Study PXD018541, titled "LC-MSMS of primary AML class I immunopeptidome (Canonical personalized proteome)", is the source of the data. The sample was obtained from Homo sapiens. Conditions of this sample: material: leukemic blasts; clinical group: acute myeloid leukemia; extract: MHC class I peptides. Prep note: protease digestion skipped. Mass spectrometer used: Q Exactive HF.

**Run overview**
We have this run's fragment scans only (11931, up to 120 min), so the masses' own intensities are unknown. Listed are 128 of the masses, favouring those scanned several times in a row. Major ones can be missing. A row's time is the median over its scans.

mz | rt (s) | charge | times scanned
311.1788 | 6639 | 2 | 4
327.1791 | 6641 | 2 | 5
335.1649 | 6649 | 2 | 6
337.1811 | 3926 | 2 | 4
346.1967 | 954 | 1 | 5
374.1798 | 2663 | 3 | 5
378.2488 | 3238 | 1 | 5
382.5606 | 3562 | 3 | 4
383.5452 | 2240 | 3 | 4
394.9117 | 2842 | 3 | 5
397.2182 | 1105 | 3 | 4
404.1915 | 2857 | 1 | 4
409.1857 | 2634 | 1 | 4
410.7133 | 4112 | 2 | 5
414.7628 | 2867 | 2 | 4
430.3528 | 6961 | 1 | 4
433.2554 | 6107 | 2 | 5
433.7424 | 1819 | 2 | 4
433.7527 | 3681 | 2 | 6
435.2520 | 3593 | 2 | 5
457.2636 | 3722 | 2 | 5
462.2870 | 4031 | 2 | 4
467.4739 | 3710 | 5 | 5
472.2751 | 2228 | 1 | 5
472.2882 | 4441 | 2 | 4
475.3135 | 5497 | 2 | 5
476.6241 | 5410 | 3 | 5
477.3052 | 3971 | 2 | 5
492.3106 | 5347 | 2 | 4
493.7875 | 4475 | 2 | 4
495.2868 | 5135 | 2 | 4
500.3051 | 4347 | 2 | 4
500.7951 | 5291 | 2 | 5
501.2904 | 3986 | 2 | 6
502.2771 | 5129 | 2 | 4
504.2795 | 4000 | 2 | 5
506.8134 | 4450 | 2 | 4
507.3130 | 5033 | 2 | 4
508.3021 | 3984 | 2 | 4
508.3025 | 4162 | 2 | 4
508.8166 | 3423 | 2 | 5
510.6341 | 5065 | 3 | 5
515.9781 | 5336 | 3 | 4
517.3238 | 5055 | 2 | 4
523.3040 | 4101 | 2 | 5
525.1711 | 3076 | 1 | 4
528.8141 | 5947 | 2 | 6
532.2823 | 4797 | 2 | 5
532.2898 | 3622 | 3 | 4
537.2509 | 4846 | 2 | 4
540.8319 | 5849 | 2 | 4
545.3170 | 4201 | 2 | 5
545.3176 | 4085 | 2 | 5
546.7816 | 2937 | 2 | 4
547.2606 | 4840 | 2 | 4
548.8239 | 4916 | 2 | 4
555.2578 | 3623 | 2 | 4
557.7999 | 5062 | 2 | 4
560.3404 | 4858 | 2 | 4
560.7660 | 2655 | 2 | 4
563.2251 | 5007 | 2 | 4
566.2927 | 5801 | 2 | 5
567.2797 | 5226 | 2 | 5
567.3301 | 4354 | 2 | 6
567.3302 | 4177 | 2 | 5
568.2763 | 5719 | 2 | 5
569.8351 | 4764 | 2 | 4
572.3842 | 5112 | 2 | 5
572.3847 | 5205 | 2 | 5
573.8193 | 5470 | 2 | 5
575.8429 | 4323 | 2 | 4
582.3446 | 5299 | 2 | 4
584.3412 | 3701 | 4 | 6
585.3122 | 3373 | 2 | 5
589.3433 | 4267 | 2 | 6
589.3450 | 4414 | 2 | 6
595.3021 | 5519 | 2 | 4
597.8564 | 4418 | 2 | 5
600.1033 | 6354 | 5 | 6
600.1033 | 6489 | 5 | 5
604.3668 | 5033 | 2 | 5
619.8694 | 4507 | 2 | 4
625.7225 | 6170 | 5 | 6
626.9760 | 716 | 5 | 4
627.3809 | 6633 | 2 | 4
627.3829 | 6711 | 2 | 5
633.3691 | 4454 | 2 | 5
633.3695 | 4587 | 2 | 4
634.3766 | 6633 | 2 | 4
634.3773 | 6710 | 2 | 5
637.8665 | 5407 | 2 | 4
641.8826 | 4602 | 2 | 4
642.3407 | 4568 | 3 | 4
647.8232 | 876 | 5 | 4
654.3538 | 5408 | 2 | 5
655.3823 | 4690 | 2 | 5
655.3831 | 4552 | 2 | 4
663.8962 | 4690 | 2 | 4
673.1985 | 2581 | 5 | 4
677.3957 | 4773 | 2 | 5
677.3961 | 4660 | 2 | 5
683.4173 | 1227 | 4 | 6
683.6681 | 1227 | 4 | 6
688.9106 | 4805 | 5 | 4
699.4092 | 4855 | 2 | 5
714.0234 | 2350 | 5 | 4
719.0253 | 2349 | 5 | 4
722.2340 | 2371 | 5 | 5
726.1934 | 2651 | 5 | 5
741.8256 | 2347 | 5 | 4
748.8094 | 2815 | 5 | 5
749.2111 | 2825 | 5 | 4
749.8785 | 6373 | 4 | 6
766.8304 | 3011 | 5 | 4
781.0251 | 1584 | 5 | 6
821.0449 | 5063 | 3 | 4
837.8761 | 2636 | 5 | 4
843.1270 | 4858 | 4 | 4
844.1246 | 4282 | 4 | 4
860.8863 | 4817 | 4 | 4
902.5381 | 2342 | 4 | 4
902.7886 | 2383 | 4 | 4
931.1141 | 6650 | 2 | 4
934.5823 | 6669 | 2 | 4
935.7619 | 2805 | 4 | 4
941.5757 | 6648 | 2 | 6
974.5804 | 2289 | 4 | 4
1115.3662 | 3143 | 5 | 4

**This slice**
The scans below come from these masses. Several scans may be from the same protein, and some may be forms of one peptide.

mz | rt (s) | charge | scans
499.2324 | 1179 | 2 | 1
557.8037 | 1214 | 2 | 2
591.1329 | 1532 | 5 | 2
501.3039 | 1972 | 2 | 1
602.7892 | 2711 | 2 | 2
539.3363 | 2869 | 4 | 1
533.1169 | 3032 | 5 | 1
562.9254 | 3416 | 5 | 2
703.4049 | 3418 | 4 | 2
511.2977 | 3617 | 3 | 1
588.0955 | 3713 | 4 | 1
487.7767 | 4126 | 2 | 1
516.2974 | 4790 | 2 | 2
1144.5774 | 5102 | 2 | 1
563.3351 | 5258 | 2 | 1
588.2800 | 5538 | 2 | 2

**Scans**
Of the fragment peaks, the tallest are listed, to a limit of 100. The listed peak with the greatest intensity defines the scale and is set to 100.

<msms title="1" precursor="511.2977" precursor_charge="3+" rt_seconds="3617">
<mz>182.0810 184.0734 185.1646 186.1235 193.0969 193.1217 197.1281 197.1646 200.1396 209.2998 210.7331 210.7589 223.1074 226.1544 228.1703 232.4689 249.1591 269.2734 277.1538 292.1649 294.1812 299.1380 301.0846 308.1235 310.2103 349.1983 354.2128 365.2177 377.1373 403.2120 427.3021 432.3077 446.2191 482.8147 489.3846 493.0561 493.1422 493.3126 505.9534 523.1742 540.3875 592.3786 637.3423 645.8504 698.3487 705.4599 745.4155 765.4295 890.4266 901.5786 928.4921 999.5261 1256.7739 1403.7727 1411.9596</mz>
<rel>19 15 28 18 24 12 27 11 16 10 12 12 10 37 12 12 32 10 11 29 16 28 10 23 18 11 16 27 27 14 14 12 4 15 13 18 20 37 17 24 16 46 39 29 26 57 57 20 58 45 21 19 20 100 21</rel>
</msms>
Call: KIYKAYKWLRY
Match confidence: 0.99
Ion assignments: {"182.0810": "y1", "294.1812": "b5-NH3^2", "637.3423": "y4", "645.8504": "y9^2", "765.4295": "y5", "928.4921": "y6", "999.5261": "y7", "1403.7727": "y10"}

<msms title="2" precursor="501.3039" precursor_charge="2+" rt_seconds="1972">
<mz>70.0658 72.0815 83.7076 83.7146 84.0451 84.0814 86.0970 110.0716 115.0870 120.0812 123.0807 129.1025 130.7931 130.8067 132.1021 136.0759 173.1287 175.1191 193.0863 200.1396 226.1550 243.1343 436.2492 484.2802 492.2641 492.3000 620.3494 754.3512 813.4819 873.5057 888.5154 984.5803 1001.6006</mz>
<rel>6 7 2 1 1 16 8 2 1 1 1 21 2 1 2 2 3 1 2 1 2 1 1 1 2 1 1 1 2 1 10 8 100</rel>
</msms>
Call: KPRGFARGL
Match confidence: 0.90
Ion assignments: {"70.0658": "immonium P", "84.0814": "immonium K-NH3", "86.0970": "immonium L/I", "120.0812": "immonium F", "132.1021": "y1", "226.1550": "b2", "492.3000": "p-H2O^2", "620.3494": "y6", "813.4819": "b7", "873.5057": "y8", "1001.6006": "p"}

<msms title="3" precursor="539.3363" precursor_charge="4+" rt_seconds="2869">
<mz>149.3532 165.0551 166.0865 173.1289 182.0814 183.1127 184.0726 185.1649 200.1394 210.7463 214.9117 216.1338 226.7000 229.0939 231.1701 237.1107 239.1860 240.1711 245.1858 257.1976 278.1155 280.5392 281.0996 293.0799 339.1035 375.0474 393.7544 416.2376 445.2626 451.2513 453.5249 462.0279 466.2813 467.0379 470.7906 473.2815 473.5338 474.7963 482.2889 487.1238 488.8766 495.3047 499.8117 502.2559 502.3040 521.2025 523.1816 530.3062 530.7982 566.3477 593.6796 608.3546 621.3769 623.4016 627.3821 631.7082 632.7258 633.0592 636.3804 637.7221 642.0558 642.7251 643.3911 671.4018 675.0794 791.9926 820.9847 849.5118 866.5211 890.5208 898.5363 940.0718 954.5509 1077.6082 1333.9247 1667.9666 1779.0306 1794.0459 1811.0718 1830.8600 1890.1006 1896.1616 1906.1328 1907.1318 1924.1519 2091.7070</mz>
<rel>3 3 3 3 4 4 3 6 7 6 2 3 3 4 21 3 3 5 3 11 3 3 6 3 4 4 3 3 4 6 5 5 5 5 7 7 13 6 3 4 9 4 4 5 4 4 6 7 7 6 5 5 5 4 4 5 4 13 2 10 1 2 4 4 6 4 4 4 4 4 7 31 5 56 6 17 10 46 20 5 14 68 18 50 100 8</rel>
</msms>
Call: KKKWSKGKVRDKLNNLVL
Match confidence: 0.90
Ion assignments: {"231.1701": "y2", "239.1860": "b2-H2O", "240.1711": "b2-NH3", "257.1976": "b2", "393.7544": "b6^2", "530.3062": "internal KKWS", "566.3477": "b14^3", "642.0558": "b16^3", "671.4018": "b11^2", "675.0794": "b17^3", "791.9926": "b13^2", "1794.0459": "b15-NH3", "1811.0718": "b15", "1896.1616": "a16", "1906.1328": "b16-H2O", "1907.1318": "b16-NH3", "1924.1519": "b16"}

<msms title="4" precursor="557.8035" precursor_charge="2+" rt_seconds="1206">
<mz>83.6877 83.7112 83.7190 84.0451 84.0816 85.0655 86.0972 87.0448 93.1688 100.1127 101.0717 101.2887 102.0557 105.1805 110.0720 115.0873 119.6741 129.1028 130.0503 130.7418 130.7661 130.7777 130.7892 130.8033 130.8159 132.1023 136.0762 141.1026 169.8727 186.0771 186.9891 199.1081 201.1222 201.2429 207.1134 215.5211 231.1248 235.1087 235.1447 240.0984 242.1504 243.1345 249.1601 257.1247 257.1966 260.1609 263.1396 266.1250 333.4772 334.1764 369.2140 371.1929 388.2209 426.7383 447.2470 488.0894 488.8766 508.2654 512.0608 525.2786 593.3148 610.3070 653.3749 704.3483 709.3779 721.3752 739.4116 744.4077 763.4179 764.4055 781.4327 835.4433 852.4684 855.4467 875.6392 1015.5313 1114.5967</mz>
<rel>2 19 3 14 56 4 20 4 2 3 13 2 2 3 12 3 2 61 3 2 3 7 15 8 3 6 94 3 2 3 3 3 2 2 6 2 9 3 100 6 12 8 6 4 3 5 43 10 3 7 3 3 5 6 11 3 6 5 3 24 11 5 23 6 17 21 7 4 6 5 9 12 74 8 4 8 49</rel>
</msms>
Call: VYAQKHQQL
Match confidence: 0.99
Ion assignments: {"84.0451": "immonium Q-NH3", "84.0816": "immonium K-NH3", "86.0972": "immonium L/I", "101.0717": "immonium Q", "110.0720": "immonium H", "132.1023": "y1", "136.0762": "immonium Y", "207.1134": "internal YA-CO", "235.1087": "internal YA", "235.1447": "a2", "242.1504": "y2-H2O", "243.1345": "y2-NH3", "257.1247": "internal QQ", "260.1609": "y2", "263.1396": "b2", "266.1250": "internal HQ", "334.1764": "b3", "371.1929": "y3-NH3", "388.2209": "y3", "426.7383": "y7^2", "508.2654": "y8^2", "525.2786": "y4", "653.3749": "y5", "709.3779": "b6-H2O", "764.4055": "y6-NH3", "781.4327": "y6", "835.4433": "y7-NH3", "852.4684": "y7", "855.4467": "b7", "1015.5313": "y8", "1114.5967": "p"}

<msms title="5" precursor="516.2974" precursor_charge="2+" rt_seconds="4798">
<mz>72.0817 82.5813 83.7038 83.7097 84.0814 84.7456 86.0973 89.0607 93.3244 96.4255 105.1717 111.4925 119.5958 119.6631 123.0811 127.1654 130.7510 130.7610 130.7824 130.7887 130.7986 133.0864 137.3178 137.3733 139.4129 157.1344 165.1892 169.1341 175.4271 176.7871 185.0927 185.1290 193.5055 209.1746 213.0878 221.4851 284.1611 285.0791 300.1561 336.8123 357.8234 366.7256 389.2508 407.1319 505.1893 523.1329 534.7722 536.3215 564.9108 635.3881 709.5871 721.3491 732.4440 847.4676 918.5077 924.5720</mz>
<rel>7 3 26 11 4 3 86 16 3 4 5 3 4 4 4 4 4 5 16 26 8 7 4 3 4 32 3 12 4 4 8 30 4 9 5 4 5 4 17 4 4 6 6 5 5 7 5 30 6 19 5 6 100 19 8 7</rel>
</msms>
Call: LADPVFRTL
Match confidence: 0.99
Ion assignments: {"72.0817": "immonium V", "86.0973": "immonium L/I", "157.1344": "a2", "185.0927": "internal DP-CO", "185.1290": "b2", "213.0878": "internal DP", "300.1561": "b3", "366.7256": "y6^2", "389.2508": "y3", "536.3215": "y4", "635.3881": "y5", "732.4440": "y6", "847.4676": "y7", "918.5077": "y8"}

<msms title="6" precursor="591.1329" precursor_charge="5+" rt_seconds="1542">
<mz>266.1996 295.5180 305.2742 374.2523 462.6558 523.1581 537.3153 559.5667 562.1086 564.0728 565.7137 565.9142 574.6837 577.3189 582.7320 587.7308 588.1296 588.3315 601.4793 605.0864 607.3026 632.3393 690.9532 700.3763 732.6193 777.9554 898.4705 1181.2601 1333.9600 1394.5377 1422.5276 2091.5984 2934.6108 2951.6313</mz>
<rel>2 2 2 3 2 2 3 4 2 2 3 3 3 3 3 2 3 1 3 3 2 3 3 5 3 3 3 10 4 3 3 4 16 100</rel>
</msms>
Call: FKRYQVKFRRRREGKTDYYARK
Match confidence: 0.60
Ion assignments: {"374.2523": "y3", "537.3153": "y4", "574.6837": "b12^3", "577.3189": "b4-H2O", "587.7308": "p-NH3^5", "607.3026": "y10-NH3^2", "700.3763": "y5", "2951.6313": "p"}

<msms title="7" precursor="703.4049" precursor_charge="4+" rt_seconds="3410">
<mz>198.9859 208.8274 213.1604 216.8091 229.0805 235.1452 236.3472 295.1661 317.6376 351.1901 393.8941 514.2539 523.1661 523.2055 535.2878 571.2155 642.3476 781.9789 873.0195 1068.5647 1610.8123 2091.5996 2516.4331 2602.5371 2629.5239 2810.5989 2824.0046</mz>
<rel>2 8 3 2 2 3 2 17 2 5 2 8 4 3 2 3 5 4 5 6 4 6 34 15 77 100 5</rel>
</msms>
Call: RGHYKGQQIGKVVQVYRKKYVIY
Match confidence: 0.90
Ion assignments: {"213.1604": "internal VI", "295.1661": "y2", "351.1901": "b3", "514.2539": "b4", "642.3476": "b5", "1068.5647": "b9", "2516.4331": "b21", "2629.5239": "b22", "2810.5989": "p"}

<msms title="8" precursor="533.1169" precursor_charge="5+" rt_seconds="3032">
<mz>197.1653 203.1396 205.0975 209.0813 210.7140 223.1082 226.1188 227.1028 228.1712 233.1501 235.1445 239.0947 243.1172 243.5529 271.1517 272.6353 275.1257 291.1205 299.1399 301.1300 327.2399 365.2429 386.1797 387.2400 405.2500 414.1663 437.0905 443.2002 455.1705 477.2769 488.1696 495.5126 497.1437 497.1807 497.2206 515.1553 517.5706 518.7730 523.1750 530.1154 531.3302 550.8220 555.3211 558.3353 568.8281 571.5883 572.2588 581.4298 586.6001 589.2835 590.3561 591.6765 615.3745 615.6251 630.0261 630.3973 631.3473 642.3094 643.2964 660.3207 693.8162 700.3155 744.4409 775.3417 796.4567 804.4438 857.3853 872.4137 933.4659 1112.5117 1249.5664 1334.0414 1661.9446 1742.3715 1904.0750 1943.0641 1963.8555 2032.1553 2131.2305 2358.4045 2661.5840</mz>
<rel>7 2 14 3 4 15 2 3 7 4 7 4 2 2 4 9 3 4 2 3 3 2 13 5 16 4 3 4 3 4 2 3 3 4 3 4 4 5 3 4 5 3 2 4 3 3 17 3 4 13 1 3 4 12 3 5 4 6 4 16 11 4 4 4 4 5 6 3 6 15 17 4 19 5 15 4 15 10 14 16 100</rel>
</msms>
Call: GFVKVVKNKAYFKRYQVKFRR
Match confidence: 0.90
Ion assignments: {"205.0975": "b2", "531.3302": "b5", "630.3973": "b6", "1661.9446": "y12", "1904.0750": "y14", "2032.1553": "y15", "2131.2305": "y16", "2358.4045": "y18"}

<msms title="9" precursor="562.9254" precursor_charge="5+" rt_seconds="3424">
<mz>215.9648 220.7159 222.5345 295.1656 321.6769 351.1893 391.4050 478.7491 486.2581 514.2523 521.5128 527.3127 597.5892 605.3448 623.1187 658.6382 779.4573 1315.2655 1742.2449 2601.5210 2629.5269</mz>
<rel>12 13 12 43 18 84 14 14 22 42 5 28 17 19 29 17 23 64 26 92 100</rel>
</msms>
Same neutral mass as scan 7, in a different charge state and at about the same time. The peaks in common include scan 7's b3, b4, b22 and y2.
Call: RGHYKGQQIGKVVQVYRKKYVIY
Match confidence: 0.90
Ion assignments: {"295.1656": "y2", "321.6769": "b5^2", "351.1893": "b3", "486.2581": "a4", "514.2523": "b4", "779.4573": "y12^2", "1315.2655": "b22^2", "2601.5210": "a22", "2629.5269": "b22"}

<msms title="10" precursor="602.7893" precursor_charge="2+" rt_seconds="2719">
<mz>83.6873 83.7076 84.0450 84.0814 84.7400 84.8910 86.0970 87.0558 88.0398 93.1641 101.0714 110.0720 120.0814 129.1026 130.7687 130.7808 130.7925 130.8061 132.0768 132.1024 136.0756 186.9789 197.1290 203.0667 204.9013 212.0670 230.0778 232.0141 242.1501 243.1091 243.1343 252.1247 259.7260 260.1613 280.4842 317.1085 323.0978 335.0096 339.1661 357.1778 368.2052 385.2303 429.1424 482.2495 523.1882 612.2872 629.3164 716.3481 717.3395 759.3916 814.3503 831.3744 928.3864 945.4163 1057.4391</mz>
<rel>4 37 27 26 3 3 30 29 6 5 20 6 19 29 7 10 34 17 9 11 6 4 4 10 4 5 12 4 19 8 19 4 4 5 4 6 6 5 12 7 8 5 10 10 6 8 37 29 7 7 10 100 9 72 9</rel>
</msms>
Call: NPRNFSDNQL
Match confidence: 0.99
Ion assignments: {"84.0450": "immonium Q-NH3", "86.0970": "immonium L/I", "87.0558": "a1", "88.0398": "immonium D", "101.0714": "immonium Q", "120.0814": "immonium F", "132.1024": "y1", "203.0667": "internal SD", "230.0778": "internal DN", "242.1501": "y2-H2O", "243.1091": "internal NQ", "243.1343": "y2-NH3", "260.1613": "y2", "317.1085": "internal SDN", "357.1778": "y3-NH3", "368.2052": "b3", "482.2495": "b4", "612.2872": "b5-NH3", "629.3164": "b5", "716.3481": "b6", "814.3503": "b7-NH3", "831.3744": "b7", "928.3864": "b8-NH3", "945.4163": "b8"}

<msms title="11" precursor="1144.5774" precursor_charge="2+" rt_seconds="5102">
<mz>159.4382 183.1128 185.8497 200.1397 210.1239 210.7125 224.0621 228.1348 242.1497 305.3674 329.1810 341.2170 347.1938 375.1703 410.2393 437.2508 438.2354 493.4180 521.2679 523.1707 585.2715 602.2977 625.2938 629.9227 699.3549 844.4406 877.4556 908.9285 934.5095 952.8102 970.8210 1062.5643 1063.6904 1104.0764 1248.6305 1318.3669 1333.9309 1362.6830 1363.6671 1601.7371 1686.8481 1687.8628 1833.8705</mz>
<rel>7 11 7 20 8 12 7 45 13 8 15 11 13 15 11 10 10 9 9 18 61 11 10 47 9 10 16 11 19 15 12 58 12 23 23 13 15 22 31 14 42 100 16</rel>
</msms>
Call: QVLNM(ox)PNLNADQRNGFIQSL
Match confidence: 0.98
Ion assignments: {"200.1397": "a2", "210.1239": "b2-H2O", "228.1348": "b2", "242.1497": "internal IQ", "329.1810": "y3-H2O", "341.2170": "b3", "347.1938": "y3", "375.1703": "internal LNM(ox)", "437.2508": "b4-H2O", "438.2354": "b4-NH3", "585.2715": "b5-NH3", "602.2977": "b5", "625.2938": "internal PNLNAD", "699.3549": "b6", "908.9285": "y16-NH3^2", "934.5095": "y8", "1062.5643": "y9", "1248.6305": "y11", "1362.6830": "y12", "1686.8481": "y15", "1833.8705": "y16"}

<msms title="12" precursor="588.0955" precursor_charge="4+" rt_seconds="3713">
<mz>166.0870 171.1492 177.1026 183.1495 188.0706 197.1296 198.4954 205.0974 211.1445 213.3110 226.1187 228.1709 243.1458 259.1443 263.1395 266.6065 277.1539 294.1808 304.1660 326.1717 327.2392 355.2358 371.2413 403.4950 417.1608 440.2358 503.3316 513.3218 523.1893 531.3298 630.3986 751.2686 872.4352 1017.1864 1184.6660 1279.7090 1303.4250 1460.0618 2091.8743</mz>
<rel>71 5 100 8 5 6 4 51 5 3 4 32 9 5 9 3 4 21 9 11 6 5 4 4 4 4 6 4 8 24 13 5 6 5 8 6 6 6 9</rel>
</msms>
Relative to scan 8, the neutral mass is about 312.20 Da lighter. The peaks in common include that scan's b2, b5 and b6.
Call: GFVKVVKNKAYFKRYQVKF
Match confidence: 0.90
Ion assignments: {"166.0870": "y1", "177.1026": "a2", "197.1296": "y3^2", "205.0974": "b2", "228.1709": "internal VK", "243.1458": "internal KN", "277.1539": "y2-NH3", "294.1808": "y2", "304.1660": "b3", "327.2392": "internal VKV", "371.2413": "b7-NH3^2", "503.3316": "a5", "513.3218": "b5-H2O", "531.3298": "b5", "630.3986": "b6"}

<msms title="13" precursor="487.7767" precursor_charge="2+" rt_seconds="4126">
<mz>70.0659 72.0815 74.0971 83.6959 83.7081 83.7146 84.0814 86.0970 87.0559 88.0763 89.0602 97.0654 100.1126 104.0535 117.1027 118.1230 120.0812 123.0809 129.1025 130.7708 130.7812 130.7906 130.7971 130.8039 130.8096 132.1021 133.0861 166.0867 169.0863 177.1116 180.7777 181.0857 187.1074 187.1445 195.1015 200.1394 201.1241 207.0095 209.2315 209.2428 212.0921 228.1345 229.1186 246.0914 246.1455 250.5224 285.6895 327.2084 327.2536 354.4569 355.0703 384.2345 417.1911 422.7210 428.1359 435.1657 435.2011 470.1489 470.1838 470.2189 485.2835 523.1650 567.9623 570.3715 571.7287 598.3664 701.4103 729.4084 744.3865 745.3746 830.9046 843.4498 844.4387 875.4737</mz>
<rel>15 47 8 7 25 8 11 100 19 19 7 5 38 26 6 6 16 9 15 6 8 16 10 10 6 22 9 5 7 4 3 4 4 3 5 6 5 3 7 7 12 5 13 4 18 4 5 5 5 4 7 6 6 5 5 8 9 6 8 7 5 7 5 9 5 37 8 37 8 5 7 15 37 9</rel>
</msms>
Call: VQRTLMNL
Match confidence: 0.99
Ion assignments: {"72.0815": "immonium V", "86.0970": "immonium L/I", "87.0559": "immonium N", "104.0535": "immonium M", "132.1021": "y1", "200.1394": "a2", "228.1345": "b2", "229.1186": "y2-NH3", "246.1455": "y2", "384.2345": "b3", "485.2835": "b4", "570.3715": "a5", "598.3664": "b5", "701.4103": "a6", "729.4084": "b6", "843.4498": "b7", "875.4737": "y7"}

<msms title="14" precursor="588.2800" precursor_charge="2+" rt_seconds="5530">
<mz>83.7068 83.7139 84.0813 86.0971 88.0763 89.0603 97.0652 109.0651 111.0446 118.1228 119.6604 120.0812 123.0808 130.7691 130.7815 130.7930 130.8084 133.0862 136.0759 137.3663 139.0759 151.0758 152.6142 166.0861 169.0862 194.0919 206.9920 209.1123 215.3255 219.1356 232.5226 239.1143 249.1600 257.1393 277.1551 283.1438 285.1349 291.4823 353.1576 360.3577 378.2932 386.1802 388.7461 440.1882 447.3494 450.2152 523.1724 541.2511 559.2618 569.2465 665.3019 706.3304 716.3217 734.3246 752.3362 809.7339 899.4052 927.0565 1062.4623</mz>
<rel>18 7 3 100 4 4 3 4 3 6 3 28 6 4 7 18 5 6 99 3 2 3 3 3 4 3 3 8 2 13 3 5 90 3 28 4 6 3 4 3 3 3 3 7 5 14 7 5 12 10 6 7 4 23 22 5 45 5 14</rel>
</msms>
Call: IYFSNTHFF
Match confidence: 0.99
Ion assignments: {"86.0971": "immonium L/I", "120.0812": "immonium F", "136.0759": "immonium Y", "166.0861": "y1", "239.1143": "internal TH", "249.1600": "a2", "257.1393": "internal HF-CO", "277.1551": "b2", "285.1349": "internal HF", "353.1576": "internal NTH", "386.1802": "internal THF", "440.1882": "internal SNTH", "450.2152": "y3", "665.3019": "y5", "734.3246": "y6-H2O", "752.3362": "y6", "899.4052": "y7", "1062.4623": "y8"}

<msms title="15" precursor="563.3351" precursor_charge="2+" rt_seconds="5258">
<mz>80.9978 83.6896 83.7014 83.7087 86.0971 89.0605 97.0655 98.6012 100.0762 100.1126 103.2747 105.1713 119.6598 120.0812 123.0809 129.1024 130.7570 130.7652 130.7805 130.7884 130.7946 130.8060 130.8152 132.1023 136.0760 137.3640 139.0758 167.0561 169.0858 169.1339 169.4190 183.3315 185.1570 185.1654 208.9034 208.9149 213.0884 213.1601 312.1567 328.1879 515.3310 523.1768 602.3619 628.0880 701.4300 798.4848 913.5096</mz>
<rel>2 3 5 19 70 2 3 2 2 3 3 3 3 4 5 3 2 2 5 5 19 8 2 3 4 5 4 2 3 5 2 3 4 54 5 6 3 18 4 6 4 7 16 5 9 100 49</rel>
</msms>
Call: IVDPVSNLRL
Match confidence: 0.99
Ion assignments: {"86.0971": "immonium L/I", "132.1023": "y1", "185.1654": "a2", "213.0884": "internal DP", "213.1601": "b2", "312.1567": "internal VDP", "328.1879": "b3", "515.3310": "y4", "602.3619": "y5", "701.4300": "y6", "798.4848": "y7", "913.5096": "y8"}

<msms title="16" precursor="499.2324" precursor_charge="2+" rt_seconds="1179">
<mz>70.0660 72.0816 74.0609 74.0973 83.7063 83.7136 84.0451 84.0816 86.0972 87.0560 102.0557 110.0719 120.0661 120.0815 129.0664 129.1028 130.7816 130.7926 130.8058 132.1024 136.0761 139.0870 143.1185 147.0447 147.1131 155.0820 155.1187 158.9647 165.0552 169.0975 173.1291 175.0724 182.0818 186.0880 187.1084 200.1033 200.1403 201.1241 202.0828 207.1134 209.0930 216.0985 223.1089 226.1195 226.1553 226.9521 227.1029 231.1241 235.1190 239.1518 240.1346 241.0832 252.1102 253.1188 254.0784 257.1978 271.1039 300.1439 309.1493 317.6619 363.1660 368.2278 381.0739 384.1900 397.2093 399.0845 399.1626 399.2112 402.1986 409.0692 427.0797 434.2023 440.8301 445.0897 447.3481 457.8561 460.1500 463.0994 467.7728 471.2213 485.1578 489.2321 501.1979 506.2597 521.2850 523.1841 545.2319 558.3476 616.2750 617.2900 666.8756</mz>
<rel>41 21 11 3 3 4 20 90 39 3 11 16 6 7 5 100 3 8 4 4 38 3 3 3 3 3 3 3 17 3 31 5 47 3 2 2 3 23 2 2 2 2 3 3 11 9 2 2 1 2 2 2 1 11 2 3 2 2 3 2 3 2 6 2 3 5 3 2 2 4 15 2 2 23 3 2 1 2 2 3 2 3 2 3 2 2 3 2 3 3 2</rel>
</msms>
Call: TVSNSQQAY
Match confidence: 0.99
Ion assignments: {"72.0816": "immonium V", "74.0609": "a1", "84.0451": "immonium Q-NH3", "87.0560": "immonium N", "136.0761": "immonium Y", "173.1291": "a2", "182.0818": "y1", "201.1241": "b2", "253.1188": "y2", "363.1660": "y3-H2O", "384.1900": "b4-H2O", "402.1986": "b4", "471.2213": "b5-H2O", "489.2321": "b5", "617.2900": "b6"}

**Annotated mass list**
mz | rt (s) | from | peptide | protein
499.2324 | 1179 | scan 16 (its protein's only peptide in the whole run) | TVSNSQQAY | YWHAB (rests on one peptide)
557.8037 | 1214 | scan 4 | VYAQKHQQL | TRIM33
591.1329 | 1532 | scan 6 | FKRYQVKFRRRREGKTDYYARK (uncertain) | RPL5, if the peptide is right
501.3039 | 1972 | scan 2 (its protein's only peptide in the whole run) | KPRGFARGL | CBX3 (or a close relative) (rests on one peptide)
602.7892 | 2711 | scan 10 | NPRNFSDNQL | TAGLN2
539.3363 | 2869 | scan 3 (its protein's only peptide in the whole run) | KKKWSKGKVRDKLNNLVL | RPS25 (rests on one peptide)
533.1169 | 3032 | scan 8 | GFVKVVKNKAYFKRYQVKFRR | RPL5
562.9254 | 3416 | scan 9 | RGHYKGQQIGKVVQVYRKKYVIY | RPL26L1 (or a close relative)
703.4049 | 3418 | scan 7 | RGHYKGQQIGKVVQVYRKKYVIY | RPL26L1 (or a close relative)
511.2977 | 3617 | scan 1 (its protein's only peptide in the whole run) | KIYKAYKWLRY | DCAF5 (rests on one peptide)
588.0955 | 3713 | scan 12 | GFVKVVKNKAYFKRYQVKF | RPL5
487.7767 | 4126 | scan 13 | VQRTLMNL | TAGLN2
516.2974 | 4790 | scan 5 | LADPVFRTL | RIPOR2
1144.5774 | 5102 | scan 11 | QVLNM(ox)PNLNADQRNGFIQSL | spa of Staphylococcus aureus, a contaminant
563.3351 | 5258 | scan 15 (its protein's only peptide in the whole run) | IVDPVSNLRL | DSP (rests on one peptide)
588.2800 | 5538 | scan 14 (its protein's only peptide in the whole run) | IYFSNTHFF | ADGRG5 (rests on one peptide)

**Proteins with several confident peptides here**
- Scans 8 and 12: 2 peptides of Large ribosomal subunit protein uL18 (RPL5, P46777). These scans cover residues 2-22 of its 297 residues. Scan 6 may belong here too.
- Scans 10 and 13: 2 peptides of Transgelin-2 (TAGLN2, P37802). These scans cover residues 125-132 and 158-167 of its 199 residues.